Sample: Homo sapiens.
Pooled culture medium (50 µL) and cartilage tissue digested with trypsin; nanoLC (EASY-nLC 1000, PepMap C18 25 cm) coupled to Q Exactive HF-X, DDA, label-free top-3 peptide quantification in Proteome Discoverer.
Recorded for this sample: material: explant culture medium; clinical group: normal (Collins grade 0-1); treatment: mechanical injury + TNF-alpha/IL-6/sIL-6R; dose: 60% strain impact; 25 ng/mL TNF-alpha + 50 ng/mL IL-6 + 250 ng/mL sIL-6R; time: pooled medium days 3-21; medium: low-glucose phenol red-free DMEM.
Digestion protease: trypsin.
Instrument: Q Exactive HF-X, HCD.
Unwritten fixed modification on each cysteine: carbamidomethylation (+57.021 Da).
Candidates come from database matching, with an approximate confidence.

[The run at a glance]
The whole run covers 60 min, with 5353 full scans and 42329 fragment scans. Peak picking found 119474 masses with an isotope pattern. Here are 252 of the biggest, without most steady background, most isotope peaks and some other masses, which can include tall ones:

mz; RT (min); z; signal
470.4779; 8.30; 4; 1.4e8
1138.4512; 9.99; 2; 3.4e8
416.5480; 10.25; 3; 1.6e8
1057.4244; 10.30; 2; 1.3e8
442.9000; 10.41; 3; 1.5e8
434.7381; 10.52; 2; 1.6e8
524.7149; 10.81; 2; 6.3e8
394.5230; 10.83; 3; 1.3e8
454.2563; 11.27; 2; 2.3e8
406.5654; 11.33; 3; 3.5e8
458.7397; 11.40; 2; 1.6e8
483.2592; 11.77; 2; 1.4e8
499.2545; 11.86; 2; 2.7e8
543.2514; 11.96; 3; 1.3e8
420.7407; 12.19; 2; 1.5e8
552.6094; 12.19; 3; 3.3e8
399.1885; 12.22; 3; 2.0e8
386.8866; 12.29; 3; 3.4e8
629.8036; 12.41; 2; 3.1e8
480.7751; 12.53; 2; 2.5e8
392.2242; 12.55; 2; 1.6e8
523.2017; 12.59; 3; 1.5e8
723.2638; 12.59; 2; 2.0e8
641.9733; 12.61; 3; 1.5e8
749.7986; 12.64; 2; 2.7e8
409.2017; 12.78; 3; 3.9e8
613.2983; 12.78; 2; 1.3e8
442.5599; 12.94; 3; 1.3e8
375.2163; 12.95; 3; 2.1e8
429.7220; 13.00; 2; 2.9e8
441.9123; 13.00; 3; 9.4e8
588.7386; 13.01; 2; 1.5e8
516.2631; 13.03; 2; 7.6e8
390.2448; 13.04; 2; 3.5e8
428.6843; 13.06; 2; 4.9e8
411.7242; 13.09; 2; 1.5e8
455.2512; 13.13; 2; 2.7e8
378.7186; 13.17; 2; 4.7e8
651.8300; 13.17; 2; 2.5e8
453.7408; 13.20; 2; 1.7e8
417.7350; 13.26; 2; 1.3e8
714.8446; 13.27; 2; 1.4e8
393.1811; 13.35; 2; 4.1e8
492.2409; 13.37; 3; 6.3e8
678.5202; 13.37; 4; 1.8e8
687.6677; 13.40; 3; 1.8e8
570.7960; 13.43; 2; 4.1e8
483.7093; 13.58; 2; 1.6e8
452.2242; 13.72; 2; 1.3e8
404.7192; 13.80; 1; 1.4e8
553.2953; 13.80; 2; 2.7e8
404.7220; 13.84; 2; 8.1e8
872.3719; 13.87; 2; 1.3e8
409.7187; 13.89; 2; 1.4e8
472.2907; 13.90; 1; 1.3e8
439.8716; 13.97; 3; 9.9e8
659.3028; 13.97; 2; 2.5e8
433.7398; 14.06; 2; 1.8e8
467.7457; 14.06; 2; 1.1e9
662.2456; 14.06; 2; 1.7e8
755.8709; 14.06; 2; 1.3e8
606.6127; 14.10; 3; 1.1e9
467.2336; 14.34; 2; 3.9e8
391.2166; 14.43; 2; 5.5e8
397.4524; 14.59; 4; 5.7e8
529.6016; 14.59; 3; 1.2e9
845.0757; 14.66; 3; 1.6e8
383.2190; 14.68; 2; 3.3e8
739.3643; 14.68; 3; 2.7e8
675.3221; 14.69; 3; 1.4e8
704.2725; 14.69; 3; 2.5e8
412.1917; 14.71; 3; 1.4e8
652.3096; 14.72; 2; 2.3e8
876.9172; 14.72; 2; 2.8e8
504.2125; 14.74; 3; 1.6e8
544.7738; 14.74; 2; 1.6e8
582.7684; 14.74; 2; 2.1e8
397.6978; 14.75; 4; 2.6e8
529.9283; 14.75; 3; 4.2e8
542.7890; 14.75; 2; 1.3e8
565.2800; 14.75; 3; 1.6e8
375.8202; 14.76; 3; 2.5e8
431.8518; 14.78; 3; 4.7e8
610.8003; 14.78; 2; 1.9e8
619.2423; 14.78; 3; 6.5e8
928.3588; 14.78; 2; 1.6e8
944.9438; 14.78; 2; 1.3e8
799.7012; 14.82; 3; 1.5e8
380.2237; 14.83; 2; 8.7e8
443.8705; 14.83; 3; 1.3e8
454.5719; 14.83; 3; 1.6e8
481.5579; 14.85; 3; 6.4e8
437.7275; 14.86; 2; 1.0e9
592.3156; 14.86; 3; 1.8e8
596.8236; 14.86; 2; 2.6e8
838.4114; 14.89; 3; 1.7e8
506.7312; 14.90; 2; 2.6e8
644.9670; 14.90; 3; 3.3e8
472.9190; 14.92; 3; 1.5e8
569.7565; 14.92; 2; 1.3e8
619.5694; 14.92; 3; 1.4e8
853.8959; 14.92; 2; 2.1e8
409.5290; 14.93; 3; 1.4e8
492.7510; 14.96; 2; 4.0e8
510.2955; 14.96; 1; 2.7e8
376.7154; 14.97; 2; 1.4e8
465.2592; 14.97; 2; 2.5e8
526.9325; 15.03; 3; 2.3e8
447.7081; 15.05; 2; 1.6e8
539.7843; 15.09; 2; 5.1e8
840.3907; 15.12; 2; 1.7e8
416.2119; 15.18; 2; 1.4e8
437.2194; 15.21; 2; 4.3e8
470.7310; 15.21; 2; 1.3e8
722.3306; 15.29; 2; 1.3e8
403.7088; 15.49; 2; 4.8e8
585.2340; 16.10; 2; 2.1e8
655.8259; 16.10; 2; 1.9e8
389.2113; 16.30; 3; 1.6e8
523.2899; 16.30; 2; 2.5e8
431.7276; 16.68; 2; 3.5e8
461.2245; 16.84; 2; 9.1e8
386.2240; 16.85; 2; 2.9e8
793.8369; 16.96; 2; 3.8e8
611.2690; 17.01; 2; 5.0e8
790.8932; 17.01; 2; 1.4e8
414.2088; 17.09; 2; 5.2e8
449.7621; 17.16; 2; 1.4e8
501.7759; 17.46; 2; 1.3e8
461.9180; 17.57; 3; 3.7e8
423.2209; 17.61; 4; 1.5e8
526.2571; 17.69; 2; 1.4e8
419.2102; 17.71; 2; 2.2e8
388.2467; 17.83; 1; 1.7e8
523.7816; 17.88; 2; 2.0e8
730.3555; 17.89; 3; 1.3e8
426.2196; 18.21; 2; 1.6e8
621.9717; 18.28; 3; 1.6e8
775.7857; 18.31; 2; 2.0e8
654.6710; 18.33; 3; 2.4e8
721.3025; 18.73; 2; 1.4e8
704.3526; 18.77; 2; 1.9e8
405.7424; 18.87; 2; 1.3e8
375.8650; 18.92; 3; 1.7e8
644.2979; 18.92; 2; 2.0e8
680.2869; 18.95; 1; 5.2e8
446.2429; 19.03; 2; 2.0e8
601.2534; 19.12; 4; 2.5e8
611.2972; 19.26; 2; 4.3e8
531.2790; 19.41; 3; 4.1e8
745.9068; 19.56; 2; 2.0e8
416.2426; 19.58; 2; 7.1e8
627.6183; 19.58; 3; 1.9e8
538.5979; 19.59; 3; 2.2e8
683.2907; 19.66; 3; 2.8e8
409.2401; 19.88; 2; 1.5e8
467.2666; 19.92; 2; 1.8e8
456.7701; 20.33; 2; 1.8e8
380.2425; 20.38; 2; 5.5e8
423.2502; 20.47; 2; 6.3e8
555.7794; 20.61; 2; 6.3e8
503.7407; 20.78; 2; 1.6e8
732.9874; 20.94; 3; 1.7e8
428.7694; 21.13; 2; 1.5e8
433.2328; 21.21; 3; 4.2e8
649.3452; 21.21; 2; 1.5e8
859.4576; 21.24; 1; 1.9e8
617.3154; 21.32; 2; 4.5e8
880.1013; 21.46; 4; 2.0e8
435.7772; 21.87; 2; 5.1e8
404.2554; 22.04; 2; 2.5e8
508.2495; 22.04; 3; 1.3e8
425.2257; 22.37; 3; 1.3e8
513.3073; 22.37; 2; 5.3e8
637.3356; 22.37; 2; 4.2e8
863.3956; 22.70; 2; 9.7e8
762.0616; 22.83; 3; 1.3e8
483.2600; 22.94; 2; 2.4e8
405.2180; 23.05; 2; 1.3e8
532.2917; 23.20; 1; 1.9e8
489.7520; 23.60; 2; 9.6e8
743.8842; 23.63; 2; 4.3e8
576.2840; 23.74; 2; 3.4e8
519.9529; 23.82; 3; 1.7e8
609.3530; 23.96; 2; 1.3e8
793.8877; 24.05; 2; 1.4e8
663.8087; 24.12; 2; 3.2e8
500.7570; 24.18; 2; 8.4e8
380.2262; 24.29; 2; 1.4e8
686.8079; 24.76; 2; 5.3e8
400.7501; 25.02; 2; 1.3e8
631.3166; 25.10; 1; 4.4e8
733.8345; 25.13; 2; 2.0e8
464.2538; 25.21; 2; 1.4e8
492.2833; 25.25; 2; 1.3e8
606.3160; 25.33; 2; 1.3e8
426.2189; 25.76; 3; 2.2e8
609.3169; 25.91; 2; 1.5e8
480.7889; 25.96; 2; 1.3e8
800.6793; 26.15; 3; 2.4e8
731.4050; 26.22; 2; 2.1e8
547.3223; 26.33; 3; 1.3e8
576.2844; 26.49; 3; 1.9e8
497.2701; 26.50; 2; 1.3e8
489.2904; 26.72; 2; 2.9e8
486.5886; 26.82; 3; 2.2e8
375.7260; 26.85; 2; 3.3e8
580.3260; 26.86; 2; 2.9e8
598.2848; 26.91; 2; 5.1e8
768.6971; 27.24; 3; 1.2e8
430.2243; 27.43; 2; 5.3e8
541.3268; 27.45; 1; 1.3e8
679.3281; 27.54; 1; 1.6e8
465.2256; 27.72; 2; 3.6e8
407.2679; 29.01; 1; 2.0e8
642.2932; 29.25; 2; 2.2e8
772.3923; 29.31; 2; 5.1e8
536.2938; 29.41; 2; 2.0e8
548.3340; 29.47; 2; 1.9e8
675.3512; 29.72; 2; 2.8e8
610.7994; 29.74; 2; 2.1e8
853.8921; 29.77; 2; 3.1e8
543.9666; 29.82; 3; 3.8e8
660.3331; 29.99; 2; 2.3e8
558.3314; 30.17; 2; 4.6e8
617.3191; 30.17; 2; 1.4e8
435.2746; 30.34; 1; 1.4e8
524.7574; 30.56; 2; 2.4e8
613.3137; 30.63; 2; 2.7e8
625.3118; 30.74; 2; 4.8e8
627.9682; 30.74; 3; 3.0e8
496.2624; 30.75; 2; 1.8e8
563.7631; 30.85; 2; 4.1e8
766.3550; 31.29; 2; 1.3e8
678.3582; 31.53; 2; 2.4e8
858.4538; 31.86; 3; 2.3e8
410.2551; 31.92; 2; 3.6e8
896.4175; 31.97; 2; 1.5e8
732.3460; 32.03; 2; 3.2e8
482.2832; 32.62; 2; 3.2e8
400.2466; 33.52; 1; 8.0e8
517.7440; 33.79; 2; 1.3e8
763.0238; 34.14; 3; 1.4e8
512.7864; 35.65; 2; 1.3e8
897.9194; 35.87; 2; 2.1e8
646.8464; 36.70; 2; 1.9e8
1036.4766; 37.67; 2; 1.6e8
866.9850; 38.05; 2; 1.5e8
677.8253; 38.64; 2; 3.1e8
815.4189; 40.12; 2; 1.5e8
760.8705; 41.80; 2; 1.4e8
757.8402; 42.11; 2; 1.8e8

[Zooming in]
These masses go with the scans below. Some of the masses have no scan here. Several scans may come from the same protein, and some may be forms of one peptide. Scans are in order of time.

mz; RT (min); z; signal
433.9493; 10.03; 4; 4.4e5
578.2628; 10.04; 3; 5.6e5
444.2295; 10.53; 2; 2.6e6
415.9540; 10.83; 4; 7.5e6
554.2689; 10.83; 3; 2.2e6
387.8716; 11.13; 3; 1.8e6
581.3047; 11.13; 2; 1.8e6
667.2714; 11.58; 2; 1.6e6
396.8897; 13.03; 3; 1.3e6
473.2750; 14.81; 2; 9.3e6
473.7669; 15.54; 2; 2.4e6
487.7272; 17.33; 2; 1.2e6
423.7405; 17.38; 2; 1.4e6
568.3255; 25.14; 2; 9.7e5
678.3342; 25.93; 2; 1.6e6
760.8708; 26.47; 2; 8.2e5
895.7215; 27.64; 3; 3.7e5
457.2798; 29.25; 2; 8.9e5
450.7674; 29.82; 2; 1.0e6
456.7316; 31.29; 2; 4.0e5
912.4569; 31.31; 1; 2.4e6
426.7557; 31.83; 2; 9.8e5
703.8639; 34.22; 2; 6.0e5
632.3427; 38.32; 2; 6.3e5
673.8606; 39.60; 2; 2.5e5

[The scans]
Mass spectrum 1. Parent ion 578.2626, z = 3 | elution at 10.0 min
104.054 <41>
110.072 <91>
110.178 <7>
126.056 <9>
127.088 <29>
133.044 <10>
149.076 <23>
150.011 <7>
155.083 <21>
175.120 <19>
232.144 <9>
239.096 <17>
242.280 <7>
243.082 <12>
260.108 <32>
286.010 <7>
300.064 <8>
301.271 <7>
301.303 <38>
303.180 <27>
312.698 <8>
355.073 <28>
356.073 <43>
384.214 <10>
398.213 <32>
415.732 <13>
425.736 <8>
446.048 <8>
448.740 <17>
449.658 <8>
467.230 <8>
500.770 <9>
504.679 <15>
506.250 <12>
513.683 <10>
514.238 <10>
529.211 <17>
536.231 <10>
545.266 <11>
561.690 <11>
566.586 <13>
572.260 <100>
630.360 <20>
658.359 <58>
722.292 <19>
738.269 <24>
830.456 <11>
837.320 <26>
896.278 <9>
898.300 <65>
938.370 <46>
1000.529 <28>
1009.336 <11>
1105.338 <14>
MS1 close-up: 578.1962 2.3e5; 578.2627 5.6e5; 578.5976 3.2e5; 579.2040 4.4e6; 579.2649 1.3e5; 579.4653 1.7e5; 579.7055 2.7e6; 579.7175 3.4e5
Explained peaks: y1 +R 175.120 | y4 +NSC 536.231 | y6 +GE 722.292 | y7 +D 837.320 | y8 +T 938.370 | b5 545.266 | b6 +L 658.359 | b7++ +H 398.213 | b8++ +T 448.740 | b9++ +D 506.250 | y4-NH3++ 260.108 | y9-H2O++ 529.211 | a6 630.360 | precursor-H2O+++ 572.260 | internal LHTD 467.230 | imm H 110.072 | imm C(cam) 133.044
First choice: RAETSLHTDGENSCR
Assignment confidence: firm

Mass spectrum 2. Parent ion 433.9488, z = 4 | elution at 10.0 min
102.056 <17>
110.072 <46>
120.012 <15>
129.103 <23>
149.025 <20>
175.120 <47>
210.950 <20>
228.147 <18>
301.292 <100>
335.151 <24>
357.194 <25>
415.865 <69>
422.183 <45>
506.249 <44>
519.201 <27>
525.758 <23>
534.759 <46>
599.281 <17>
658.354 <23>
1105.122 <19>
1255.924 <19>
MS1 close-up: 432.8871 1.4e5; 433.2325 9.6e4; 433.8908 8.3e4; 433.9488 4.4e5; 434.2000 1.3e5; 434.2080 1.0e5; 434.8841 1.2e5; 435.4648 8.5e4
Same neutral mass as scan 1, in a different charge state and at about the same time. Recurring here: that scan's b6, b9++ and y1.
Explained peaks: y1 +R 175.120 | y2 +C 335.151 | y3 +S 422.183 | b2 +RA 228.147 | b3 +E 357.194 | b6 +TSL 658.354 | b9++ +HTD 506.249 | b10++ +G 534.759 | b11++ +E 599.281 | y4-NH3 519.201 | b10-H2O++ 525.758 | imm E 102.056 | imm H 110.072
First choice: RAETSLHTDGENSCR
Assignment confidence: firm

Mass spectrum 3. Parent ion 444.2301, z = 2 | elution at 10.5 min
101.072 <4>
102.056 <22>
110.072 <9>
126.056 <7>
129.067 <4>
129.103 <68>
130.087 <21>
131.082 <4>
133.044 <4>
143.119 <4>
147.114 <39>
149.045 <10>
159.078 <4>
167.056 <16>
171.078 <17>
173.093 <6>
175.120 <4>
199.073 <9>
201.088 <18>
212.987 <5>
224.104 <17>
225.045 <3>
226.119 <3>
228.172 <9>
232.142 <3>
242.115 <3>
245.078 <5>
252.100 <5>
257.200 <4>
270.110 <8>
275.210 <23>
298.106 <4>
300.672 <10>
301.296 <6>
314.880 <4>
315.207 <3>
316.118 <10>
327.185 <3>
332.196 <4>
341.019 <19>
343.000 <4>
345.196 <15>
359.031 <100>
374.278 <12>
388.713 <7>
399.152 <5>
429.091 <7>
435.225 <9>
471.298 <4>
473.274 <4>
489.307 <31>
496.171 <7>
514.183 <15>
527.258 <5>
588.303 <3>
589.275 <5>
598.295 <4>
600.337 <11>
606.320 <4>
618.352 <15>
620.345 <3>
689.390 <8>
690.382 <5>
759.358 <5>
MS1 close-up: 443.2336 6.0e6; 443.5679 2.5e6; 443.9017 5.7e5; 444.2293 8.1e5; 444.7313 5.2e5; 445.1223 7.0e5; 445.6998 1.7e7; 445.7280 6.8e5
Explained peaks: y1 +K 147.114 | y2 +K 275.210 | y3 +V 374.278 | y4 +D 489.307 | y5 +E 618.352 | y6 +A 689.390 | y6++ 345.196 | y7++ +S 388.713 | b2 +(-17.03)-QS 199.073 | b3 +A 270.110 | b4 +E 399.152 | b5 +D 514.183 | y1-H2O 129.103 | y1-NH3 130.087 | y2-H2O 257.200 | y4-H2O 471.298 | y5-H2O 600.337 | y5-H2O++ 300.672 | b3-H2O 252.100 | b5-H2O 496.171 | a2 171.078 | a3 242.115 | precursor-H2O++ 435.225 | internal AED-H2O 298.106 | internal AED 316.118 | imm Q 101.072 | imm E 102.056
First choice: (-17.03)-QSAEDVKK
Assignment confidence: firm

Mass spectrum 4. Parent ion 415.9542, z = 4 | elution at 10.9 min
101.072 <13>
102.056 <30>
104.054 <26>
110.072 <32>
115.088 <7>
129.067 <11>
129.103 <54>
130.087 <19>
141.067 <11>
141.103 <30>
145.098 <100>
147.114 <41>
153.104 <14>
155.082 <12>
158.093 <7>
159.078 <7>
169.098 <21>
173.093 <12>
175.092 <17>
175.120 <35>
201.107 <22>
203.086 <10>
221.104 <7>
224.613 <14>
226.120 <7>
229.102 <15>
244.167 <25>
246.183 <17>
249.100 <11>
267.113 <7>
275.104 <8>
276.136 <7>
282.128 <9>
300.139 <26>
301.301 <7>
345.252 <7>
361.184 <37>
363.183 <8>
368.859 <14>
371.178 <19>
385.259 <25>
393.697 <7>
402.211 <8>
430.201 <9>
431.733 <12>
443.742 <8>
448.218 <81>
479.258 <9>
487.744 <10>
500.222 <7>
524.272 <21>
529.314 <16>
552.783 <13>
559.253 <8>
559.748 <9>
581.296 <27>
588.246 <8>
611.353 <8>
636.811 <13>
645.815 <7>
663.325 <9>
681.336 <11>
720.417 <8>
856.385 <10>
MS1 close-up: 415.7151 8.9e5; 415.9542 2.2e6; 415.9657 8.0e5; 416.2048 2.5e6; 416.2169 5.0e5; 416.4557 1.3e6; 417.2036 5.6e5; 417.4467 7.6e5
Explained peaks: y1 +K 147.114 | y2 +V 246.183 | y3 +V 345.252 | y5 +HE 611.353 | y7++ +NH 431.733 | y9++ +GQ 524.272 | y10++ +G 552.783 | y10+++ 368.859 | y11++ +G 581.296 | y12++ +E 645.815 | y13++ +A 681.336 | b2 +AP 169.098 | b3 +M 300.139 | b4 +A 371.178 | b5 +E 500.222 | y1-H2O 129.103 | y1-NH3 130.087 | y12-H2O++ 636.811 | b3-H2O 282.128 | a2 141.103 | imm Q 101.072 | imm E 102.056 | imm M 104.054 | imm H 110.072
First choice: APMAEGGGQNHHEVVK
Assignment confidence: firm

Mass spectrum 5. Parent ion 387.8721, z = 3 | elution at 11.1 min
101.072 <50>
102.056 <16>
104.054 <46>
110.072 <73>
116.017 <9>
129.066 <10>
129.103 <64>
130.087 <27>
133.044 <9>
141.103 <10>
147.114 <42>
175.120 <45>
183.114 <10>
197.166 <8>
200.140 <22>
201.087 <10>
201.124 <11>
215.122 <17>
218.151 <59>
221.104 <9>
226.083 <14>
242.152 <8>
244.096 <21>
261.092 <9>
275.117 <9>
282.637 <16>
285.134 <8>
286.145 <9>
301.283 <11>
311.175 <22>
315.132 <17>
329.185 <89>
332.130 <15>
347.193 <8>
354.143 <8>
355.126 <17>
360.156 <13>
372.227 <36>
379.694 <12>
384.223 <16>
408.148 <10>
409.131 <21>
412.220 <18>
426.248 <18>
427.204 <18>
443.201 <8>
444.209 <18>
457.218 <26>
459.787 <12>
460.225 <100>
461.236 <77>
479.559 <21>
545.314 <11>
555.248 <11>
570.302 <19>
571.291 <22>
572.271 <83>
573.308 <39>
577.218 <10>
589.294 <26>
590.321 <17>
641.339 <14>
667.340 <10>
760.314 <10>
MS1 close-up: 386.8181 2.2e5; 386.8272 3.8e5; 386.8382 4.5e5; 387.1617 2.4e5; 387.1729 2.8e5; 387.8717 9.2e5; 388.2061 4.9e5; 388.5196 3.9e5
Explained peaks: y1 +K 147.114 | y2 +A 218.151 | y3 +E 347.193 | y4 +N 461.236 | y5 +Q 589.294 | b2 +KA 200.140 | b3 +E 329.185 | b4 +M 460.225 | b5 +L 573.308 | y1-H2O 129.103 | y1-NH3 130.087 | y2-NH3 201.124 | y4-NH3 444.209 | y5-NH3 572.271 | y5-H2O++ 286.145 | b2-NH3 183.114 | b3-H2O 311.175 | b4-NH3 443.201 | a5 545.314 | internal AE 201.087 | internal NE-H2O 226.083 | internal LQ 242.152 | internal NE 244.096 | internal EM 261.092 | internal NEA 315.132 | internal AEM 332.130 | imm Q 101.072 | imm E 102.056 | imm M 104.054
First choice: KAEMLQNEAK
Assignment confidence: firm

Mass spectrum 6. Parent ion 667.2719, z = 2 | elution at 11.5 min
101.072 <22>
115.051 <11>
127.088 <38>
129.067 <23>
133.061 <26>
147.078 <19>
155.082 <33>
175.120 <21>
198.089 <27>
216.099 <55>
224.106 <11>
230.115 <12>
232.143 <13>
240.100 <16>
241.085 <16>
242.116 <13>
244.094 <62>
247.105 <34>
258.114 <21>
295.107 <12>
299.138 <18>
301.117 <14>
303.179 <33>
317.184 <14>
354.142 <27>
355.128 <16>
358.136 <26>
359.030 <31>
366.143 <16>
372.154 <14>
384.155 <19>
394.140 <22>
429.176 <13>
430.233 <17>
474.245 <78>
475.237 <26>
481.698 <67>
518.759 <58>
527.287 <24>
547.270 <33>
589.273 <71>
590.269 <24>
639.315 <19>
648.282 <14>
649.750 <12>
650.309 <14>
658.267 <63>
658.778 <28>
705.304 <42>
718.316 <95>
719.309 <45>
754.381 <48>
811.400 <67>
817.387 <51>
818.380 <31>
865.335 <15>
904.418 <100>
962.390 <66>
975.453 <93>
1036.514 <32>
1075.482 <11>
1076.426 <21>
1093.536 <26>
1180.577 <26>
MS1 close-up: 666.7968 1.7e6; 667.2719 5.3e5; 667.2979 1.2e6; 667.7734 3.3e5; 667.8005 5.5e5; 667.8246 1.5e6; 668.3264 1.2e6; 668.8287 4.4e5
Explained peaks: y1 +R 175.120 | y5 648.282 | y6 +G 705.304 | y7 +C 865.335 | y8 +P 962.390 | y8++ 481.698 | y9 +N 1076.426 | b3 +QEN 372.154 | b2-H2O 240.100 | b2-NH3 241.085 | b3-H2O 354.142 | b3-NH3 355.128 | a1 101.072 | a2 230.115 | precursor-H2O++ 658.267
First choice: QENPCGPCSER
Assignment confidence: firm

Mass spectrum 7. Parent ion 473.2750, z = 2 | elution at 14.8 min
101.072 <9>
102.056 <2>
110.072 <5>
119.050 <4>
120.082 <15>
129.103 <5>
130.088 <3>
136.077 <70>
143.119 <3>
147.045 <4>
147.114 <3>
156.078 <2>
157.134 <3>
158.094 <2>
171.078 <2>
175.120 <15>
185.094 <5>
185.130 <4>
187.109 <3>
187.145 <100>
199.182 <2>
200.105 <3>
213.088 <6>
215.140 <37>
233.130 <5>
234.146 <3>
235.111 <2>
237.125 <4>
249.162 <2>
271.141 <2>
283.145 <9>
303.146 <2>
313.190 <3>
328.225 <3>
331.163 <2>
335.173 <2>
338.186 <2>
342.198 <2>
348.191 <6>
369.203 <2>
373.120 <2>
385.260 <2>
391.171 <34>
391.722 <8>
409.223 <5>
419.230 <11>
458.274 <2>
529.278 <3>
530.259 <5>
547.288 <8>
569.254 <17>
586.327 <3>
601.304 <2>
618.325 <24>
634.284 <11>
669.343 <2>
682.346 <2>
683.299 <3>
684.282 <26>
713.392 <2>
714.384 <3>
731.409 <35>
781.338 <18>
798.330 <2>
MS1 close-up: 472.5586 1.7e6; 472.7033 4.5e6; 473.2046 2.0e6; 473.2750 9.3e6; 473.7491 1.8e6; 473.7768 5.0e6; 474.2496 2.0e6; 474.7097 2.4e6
Explained peaks: y1 +K 147.114 | y2 +S 234.146 | y3 +N 348.191 | y4 +A 419.230 | y5 +Q 547.288 | y6 +A 618.325 | y7 +L 731.409 | b2 +TL 215.140 | b3 +L 328.225 | y1-H2O 129.103 | y1-NH3 130.088 | y3-NH3 331.163 | y5-H2O 529.278 | y5-NH3 530.259 | y6-NH3 601.304 | y7-NH3 714.384 | a2 187.145 | internal LA-CO 157.134 | internal LA 185.130 | internal AQ 200.105 | internal AQA 271.141 | internal LAQ 313.190 | imm Q 101.072
First choice: TLLAQANSK
Assignment confidence: firm

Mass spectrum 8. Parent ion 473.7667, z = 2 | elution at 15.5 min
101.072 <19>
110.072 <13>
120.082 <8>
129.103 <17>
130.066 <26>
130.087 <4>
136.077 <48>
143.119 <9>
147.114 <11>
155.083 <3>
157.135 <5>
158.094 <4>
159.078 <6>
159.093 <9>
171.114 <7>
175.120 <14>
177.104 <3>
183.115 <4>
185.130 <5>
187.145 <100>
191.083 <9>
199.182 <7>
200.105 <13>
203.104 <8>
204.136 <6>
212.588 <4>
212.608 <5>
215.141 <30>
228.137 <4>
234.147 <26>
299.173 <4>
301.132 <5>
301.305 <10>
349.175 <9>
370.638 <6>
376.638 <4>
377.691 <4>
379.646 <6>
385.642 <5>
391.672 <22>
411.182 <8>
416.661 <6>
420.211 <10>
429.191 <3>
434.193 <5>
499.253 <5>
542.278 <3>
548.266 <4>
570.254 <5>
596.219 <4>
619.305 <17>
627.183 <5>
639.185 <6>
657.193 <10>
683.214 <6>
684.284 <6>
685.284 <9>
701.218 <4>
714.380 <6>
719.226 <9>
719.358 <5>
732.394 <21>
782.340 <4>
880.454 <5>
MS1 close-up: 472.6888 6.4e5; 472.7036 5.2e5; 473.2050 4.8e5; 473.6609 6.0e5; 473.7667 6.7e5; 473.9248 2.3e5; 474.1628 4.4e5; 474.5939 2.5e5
Relative to scan 7, this peptide measures about 0.98 Da heavier. The peaks in common include scan 7's b2, y1 and y2. Shifted by that mass: scan 7's y3 to 349.175, y4 to 420.211, y6 to 619.305, y7 to 732.394.
Explained peaks: y1 +K 147.114 | y2 +S 234.147 | y3 +N(+0.98) 349.175 | y4 +A 420.211 | y6 +AQ 619.305 | y7 +L 732.394 | b2 +TL 215.141 | y1-H2O 129.103 | y1-NH3 130.087 | y7-H2O 714.380 | a2 187.145 | imm Q 101.072
First choice: TLLAQAN(+0.98)SK
Assignment confidence: firm

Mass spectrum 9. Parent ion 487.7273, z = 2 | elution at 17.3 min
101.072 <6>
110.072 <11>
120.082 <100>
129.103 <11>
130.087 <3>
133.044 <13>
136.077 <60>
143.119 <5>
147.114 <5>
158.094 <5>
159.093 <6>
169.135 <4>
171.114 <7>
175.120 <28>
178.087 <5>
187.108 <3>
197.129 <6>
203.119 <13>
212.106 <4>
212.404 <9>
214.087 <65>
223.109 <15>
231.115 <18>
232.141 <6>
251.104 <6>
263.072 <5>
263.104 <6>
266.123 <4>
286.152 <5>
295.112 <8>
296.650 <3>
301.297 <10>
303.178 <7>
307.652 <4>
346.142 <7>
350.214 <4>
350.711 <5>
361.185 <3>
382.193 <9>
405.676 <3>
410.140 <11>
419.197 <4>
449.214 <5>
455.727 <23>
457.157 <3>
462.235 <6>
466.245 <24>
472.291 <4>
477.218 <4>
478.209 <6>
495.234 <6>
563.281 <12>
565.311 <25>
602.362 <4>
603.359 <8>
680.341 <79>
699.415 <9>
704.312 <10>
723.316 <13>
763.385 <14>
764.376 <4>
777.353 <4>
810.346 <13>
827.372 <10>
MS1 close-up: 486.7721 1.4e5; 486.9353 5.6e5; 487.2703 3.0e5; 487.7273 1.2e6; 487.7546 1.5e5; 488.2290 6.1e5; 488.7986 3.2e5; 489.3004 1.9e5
Explained peaks: y1 +R 175.120 | y2 +Q 303.178 | y3 +Y 466.245 | y4 +V 565.311 | y5 +D 680.341 | y6 +M(+15.99) 827.372 | b2 +FM(+15.99) 295.112 | b3 +D 410.140 | y1-NH3 158.094 | y2-NH3 286.152 | y3-NH3 449.214 | y6-NH3 810.346 | y6-NH3++ 405.676 | b2-CH4SO 231.115 | b3-CH4SO 346.142 | precursor-CH4SO++ 455.727 | internal M(+15.99)D 263.072 | imm Q 101.072 | imm F 120.082 | imm Y 136.077
First choice: FM(+15.99)DVYQR
Assignment confidence: firm

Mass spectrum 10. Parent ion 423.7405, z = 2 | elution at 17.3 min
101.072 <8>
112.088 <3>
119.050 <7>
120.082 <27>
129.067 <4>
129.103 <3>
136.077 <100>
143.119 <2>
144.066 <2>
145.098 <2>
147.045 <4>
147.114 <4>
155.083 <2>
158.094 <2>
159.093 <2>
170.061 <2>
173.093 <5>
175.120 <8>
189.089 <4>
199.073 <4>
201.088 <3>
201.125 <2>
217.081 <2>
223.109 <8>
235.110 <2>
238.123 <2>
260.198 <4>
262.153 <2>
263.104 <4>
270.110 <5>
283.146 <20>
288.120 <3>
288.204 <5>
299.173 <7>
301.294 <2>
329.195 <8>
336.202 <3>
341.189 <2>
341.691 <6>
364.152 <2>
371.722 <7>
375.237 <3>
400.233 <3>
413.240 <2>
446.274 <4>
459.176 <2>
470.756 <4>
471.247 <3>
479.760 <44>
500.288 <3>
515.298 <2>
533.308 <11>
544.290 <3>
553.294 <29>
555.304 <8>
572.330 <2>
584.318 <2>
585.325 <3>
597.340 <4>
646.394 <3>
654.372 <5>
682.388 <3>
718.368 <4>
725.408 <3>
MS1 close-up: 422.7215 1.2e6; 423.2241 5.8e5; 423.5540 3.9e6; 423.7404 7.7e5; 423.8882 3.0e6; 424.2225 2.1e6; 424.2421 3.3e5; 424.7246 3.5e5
Explained peaks: y1 +R 175.120 | y2 +S 262.153 | y3 +L 375.237 | y4 +A 446.274 | y5 +S 533.308 | y6 +I 646.394 | b2 +EA 201.088 | b6 585.325 | y1-NH3 158.094 | y5-H2O 515.298 | a2 173.093 | imm R-NH3 112.088
First choice: EAISALSR
Assignment confidence: good

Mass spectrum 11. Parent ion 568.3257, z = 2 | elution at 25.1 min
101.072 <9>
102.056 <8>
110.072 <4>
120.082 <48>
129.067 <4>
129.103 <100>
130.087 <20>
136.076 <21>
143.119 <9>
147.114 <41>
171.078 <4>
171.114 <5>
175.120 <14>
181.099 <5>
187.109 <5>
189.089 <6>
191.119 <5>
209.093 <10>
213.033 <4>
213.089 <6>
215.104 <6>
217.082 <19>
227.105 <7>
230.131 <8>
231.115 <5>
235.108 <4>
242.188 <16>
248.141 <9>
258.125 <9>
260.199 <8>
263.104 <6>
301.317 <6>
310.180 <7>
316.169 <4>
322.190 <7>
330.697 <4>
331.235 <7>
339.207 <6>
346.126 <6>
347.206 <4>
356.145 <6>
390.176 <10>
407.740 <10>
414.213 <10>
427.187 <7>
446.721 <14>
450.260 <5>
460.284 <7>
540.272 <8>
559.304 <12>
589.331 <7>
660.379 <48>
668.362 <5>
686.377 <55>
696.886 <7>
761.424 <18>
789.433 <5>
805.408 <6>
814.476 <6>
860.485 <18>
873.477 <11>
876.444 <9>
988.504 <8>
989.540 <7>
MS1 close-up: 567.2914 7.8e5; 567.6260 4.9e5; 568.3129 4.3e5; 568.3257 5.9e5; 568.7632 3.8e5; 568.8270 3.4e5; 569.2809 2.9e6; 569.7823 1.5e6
Explained peaks: y1 +K 147.114 | y2 +L 260.199 | y3 +A 331.235 | y4 +E 460.284 | y5 +E 589.331 | y6 +P 686.377 | y7 +K 814.476 | y7++ 407.740 | b2 +(-17.03)-QP 209.093 | b7 805.408 | b8 +A 876.444 | b9 +L 989.540 | y1-H2O 129.103 | y1-NH3 130.087 | y2-H2O 242.188 | y6-H2O 668.362 | a2 181.099 | internal PEE 356.145 | internal PEEA 427.187 | internal PEEAL 540.272 | imm Q 101.072 | imm E 102.056
First choice: (-17.03)-QPIKPEEALK
Assignment confidence: firm

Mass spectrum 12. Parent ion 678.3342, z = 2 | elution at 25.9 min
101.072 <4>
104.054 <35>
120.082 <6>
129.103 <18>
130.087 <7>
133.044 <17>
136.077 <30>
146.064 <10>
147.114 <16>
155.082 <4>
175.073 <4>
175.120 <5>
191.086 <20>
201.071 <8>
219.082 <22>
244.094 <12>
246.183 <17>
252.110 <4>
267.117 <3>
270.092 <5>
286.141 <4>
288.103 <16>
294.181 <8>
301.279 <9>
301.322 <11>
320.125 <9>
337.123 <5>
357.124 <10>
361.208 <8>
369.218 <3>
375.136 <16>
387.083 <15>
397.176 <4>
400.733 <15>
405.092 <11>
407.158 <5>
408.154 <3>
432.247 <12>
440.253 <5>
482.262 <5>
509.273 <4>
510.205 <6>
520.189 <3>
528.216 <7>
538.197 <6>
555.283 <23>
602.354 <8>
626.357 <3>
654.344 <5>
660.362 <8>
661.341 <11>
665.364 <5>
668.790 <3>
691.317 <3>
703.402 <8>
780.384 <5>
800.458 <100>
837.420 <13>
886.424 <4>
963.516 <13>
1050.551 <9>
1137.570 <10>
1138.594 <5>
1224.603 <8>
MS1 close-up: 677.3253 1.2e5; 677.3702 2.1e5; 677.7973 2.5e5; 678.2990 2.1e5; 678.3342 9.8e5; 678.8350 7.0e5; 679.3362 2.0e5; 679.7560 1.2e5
Explained peaks: y1 +K 147.114 | y2 +V 246.183 | y3 +D 361.208 | y4 +A 432.247 | y6 +GL 602.354 | y7 +T 703.402 | y8 +P 800.458 | y8++ 400.733 | y9 +Y 963.516 | y9++ 482.262 | y10 +S 1050.551 | y11 +S 1137.570 | y12 +S 1224.603 | b2 +MS 219.082 | y1-H2O 129.103 | y1-NH3 130.087 | b2-H2O 201.071 | b3-H2O 288.103 | b4-H2O 375.136 | b5-H2O 538.197 | a2 191.086 | internal SS 175.073 | internal ADV 286.141 | internal PTGLA 440.253 | internal PTGLAD 555.283 | imm M 104.054 | imm Y 136.077
First choice: MSSSYPTGLADVK
Assignment confidence: firm

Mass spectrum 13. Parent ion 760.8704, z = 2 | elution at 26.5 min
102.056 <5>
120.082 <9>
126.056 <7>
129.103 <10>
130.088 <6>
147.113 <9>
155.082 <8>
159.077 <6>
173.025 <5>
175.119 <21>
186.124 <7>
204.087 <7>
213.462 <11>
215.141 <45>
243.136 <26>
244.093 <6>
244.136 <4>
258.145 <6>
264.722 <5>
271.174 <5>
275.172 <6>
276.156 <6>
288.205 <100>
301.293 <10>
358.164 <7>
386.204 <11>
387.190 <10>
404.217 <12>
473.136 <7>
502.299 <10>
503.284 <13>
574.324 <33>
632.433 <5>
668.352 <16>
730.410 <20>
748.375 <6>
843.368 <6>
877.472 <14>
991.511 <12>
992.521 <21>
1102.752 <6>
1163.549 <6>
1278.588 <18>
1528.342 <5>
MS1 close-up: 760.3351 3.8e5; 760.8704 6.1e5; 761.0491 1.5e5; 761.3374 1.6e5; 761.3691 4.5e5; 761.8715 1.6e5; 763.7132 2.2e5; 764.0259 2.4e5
Explained peaks: y1 +K 147.113 | y2 +E 276.156 | y3 +Q 404.217 | y4 +V 503.284 | y5 +A 574.324 | y7 +GV 730.410 | y8 +F 877.472 | y9 +N(+0.98) 992.521 | y11 +GN 1163.549 | y12 +D 1278.588 | b2 +IE 243.136 | b3 +D 358.164 | y1-H2O 129.103 | y1-NH3 130.088 | y2-H2O 258.145 | y3-H2O 386.204 | y3-NH3 387.190 | a2 215.141 | imm E 102.056 | imm F 120.082
First choice: IEDGNN(+0.98)FGVAVQEK
Assignment confidence: tentative
Also possible: IEDGN(+0.98)NFGVAVQEK (tentative)

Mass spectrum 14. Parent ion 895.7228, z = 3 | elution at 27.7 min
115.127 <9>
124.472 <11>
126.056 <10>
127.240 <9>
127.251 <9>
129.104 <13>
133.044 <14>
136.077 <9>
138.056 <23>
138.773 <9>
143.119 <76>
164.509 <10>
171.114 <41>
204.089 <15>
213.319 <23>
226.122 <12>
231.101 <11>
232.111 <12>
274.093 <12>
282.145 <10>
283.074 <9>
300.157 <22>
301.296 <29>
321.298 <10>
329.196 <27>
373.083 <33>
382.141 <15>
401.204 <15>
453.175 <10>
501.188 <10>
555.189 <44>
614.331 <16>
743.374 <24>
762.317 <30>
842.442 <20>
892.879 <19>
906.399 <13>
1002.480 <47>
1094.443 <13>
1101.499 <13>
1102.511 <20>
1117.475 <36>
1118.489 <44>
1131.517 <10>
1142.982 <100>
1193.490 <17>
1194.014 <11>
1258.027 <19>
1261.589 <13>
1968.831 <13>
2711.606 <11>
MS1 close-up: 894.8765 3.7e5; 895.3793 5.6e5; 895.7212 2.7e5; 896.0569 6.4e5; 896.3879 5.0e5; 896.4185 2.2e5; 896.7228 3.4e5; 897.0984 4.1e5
Explained peaks: y3 +GPR 329.196 | y6 +GVE 614.331 | y7 +E 743.374 | y8 +V 842.442 | y9 +C 1002.480 | y11 +CV 1261.589 | y19++ 1094.443 | y20++ +P 1142.982 | y21++ +T 1193.490 | y22++ +E 1258.027 | b2 +GI 171.114 | b3 +E 300.157 | b4 +T 401.204 | b3-H2O 282.145 | a2 143.119 | internal PQ 226.122 | internal ET 231.101 | imm C(cam) 133.044
First choice: GIETPQCDQSTGQCVCVEGVEGPR with a sodium ion in place of a proton (+21.982 Da); the site is not settled
Assignment confidence: tentative

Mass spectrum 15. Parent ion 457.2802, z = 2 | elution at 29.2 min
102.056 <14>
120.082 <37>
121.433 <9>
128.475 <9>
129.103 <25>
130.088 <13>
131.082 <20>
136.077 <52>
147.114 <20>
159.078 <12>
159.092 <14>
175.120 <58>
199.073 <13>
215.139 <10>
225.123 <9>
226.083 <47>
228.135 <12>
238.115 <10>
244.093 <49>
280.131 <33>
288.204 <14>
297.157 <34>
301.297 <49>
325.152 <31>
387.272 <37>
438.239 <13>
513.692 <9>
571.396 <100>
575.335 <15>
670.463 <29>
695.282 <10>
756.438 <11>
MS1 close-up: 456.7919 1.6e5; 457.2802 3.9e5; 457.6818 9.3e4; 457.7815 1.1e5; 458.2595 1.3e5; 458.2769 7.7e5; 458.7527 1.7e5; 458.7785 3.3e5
Explained peaks: y1 +R 175.120 | y2 +I 288.204 | y3 +V 387.272 | y5 +LA 571.396 | y6 +V 670.463 | b2 +EN 244.093 | b2-H2O 226.083 | b3-H2O 325.152 | b4-H2O 438.239 | a1 102.056
First choice: ENVLAVIR
Assignment confidence: firm

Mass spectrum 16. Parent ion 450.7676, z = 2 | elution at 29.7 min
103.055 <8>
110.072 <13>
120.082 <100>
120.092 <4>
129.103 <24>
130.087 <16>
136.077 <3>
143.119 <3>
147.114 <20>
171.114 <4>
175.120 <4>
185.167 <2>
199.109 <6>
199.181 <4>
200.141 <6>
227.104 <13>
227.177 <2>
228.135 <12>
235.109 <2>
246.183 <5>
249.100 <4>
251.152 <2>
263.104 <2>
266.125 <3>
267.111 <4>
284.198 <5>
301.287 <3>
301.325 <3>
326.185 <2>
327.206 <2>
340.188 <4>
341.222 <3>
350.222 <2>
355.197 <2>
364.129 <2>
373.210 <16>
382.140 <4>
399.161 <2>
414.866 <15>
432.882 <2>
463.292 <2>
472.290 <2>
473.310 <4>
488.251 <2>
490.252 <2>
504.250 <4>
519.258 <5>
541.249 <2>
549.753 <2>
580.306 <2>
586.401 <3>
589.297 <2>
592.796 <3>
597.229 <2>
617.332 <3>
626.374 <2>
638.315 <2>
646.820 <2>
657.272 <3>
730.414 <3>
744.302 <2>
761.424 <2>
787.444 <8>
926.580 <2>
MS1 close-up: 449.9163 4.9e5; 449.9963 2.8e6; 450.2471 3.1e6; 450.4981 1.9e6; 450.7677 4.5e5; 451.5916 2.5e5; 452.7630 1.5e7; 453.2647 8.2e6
Explained peaks: y1 +K 147.114 | y3 +PE 373.210 | y4 +M 504.250 | y5 +L 617.332 | y6 +L 730.414 | y7 +G 787.444 | b2 +LG 171.114 | b3 +L 284.198 | y1-H2O 129.103 | y1-NH3 130.087 | y3-H2O 355.197 | a2 143.119
First choice: LGLLMPEK
Assignment confidence: firm

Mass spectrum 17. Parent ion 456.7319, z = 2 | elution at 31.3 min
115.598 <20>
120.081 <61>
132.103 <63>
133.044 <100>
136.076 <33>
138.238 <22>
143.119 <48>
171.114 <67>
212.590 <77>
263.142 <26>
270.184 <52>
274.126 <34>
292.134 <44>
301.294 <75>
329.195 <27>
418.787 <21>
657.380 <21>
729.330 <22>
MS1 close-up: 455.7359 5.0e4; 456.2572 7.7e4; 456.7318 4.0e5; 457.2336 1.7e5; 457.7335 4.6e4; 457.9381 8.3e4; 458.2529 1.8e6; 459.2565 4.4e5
Explained peaks: y1 +L 132.103 | y2 +C 292.134 | b2 +VA 171.114 | b3 +V 270.184 | a2 143.119 | imm C(cam) 133.044 | imm Y 136.076
First choice: VAVYSTCL
Assignment confidence: firm

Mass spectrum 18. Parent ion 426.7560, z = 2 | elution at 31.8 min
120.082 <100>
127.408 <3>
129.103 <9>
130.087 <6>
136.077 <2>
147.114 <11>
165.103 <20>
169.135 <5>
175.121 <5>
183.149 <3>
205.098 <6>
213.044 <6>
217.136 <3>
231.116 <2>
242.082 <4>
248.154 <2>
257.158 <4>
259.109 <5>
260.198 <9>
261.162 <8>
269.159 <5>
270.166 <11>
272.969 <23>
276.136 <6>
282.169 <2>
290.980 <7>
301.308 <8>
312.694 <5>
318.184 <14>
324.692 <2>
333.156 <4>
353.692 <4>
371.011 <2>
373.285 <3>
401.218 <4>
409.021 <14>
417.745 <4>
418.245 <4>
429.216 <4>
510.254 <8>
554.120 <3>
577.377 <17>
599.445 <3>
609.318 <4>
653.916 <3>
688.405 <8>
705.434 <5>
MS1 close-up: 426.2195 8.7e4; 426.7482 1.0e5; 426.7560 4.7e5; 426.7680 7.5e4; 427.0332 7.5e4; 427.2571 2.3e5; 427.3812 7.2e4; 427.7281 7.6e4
Explained peaks: y1 +K 147.114 | y2 +I 260.198 | y3 +L 373.285 | y5 +GF 577.377 | y6 +Q 705.434 | b2 +FQ 276.136 | b3 +G 333.156 | y1-H2O 129.103 | y1-NH3 130.087 | y6-NH3 688.405 | b2-NH3 259.109 | precursor-NH3++ 418.245 | internal GF 205.098 | internal FL 261.162 | internal GFL 318.184 | imm F 120.082
First choice: FQGFLIK
Assignment confidence: firm

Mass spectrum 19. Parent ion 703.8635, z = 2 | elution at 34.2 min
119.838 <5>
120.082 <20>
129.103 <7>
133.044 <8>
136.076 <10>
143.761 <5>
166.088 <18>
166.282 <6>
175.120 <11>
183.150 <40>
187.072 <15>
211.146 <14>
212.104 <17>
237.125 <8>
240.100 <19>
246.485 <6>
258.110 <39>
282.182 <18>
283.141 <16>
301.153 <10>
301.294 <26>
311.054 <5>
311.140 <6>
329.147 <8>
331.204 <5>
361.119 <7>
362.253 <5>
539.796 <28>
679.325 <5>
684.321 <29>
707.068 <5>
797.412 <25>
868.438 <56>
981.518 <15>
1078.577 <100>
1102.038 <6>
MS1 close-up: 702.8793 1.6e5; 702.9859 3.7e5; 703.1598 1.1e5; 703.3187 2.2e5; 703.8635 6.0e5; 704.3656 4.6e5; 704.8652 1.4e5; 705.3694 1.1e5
Explained peaks: y1 +R 175.120 | y5 684.321 | y6 +I 797.412 | y7 +A 868.438 | y8 +I 981.518 | y9 +P 1078.577 | y9++ 539.796 | b2 +EG 187.072 | b3 +A 258.110 | b4 +A 329.147 | b3-H2O 240.100 | b4-H2O 311.140 | a4 301.153 | internal PI-CO 183.150 | internal PI 211.146 | internal API 282.182 | imm F 120.082 | imm C(cam) 133.044
First choice: EGAAPIAITCFTR
Assignment confidence: firm

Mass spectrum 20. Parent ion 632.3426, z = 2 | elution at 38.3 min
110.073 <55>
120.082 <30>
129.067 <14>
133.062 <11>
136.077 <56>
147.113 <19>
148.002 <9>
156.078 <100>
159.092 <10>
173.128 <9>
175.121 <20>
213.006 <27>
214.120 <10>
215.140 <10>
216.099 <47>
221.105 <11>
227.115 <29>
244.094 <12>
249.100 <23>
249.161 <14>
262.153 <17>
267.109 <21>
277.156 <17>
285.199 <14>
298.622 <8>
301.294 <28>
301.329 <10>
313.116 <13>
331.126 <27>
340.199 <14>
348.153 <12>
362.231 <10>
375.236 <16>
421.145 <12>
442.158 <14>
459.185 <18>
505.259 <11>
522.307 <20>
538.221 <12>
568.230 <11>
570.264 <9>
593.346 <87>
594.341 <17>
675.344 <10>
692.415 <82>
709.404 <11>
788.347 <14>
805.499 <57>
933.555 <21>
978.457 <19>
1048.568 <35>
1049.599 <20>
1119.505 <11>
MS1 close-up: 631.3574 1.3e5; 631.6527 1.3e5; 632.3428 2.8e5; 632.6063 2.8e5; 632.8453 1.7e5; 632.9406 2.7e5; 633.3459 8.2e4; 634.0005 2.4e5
Explained peaks: y1 +R 175.121 | y2 +S 262.153 | y3 +L 375.236 | y4 +F 522.307 | y5 +A 593.346 | y6 +V 692.415 | y7 +L 805.499 | y8 +Q 933.555 | y9 +D 1048.568 | b2 +TN 216.099 | b3 +D 331.126 | b4 +Q 459.185 | b3-H2O 313.116 | b4-NH3 442.158 | internal DQ 244.094 | imm F 120.082
First choice: TNDQLVAFLSR
Assignment confidence: firm

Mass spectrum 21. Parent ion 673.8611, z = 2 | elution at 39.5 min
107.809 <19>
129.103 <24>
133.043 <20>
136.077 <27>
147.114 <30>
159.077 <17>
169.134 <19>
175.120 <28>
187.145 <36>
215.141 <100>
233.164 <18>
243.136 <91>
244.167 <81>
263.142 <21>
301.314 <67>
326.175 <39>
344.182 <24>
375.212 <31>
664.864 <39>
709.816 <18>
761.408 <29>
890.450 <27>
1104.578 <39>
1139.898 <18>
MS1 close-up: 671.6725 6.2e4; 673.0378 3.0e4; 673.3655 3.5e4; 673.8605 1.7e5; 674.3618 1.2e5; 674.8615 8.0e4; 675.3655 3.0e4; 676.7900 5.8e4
Explained peaks: y1 +K 147.114 | y2 +P 244.167 | y3 +M 375.212 | y6 +TWV 761.408 | y7 +E 890.450 | y9 +TL 1104.578 | b2 +LE 243.136 | b3 +T 344.182 | y1-H2O 129.103 | b3-H2O 326.175 | a2 215.141
First choice: LETLETWVMPK
Assignment confidence: firm

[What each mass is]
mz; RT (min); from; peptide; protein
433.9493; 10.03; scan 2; RAETSLHTDGENSCR; XYLT1
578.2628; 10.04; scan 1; RAETSLHTDGENSCR; XYLT1
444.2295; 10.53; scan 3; (-17.03)-QSAEDVKK; LAMB1
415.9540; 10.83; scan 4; APMAEGGGQNHHEVVK; VEGFA (or a close relative)
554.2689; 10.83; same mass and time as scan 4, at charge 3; APMAEGGGQNHHEVVK; VEGFA (or a close relative)
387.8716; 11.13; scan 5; KAEMLQNEAK; LAMB1
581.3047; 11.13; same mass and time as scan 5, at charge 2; KAEMLQNEAK; LAMB1
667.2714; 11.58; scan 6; QENPCGPCSER; VEGFA
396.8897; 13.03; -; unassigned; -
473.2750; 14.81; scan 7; TLLAQANSK; LAMB1
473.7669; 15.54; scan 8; TLLAQAN(+0.98)SK; LAMB1
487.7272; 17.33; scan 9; FM(+15.99)DVYQR; VEGFA (or a close relative)
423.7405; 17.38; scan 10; EAISALSR; XYLT1
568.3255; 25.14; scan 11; (-17.03)-QPIKPEEALK; XYLT1
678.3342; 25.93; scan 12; MSSSYPTGLADVK; ADM
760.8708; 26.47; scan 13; IEDGNN(+0.98)FGVAVQEK (site uncertain); PSME1
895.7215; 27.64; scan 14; GIETPQCDQSTGQCVCVEGVEGPR + a sodium ion in place of a proton (+21.982 Da) (site open) (only a guess); LAMB1, if the peptide is right
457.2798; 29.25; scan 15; ENVLAVIR; COCH
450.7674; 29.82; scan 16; LGLLMPEK; XYLT1
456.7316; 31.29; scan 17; VAVYSTCL; LAMB1
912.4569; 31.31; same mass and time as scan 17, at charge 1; VAVYSTCL; LAMB1
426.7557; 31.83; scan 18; FQGFLIK; XYLT1
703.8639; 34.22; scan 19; EGAAPIAITCFTR; COCH
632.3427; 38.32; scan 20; TNDQLVAFLSR; XYLT1
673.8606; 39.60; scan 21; LETLETWVMPK; XYLT1

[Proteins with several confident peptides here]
- Scans 1, 2, 10, 11, 16, 18, 20 and 21: 7 peptides of Xylosyltransferase 1 (XYLT1, Q86Y38). These scans cover residues 263-270, 289-296, 431-441, 662-676, 695-701, 712-722 and 848-857 of its 959 residues.
- Scans 3, 5, 7, 8 and 17: 4 peptides of Laminin subunit beta-1 (LAMB1, P07942). These scans cover residues 1681-1688, 1718-1736 and 1779-1786 of its 1786 residues. Scan 14 may belong here too.
- Scans 4, 6 and 9: 3 peptides of Isoform VEGF165 of Vascular endothelial growth factor A, long form (VEGFA, P15692-4). These scans cover residues 27-49 and 139-149 of its 191 residues. 2 of the peptides could also come from a close relative.
- Scans 15 and 19: 2 peptides of Cochlin (COCH, O43405). These scans cover residues 25-37 and 428-435 of its 550 residues.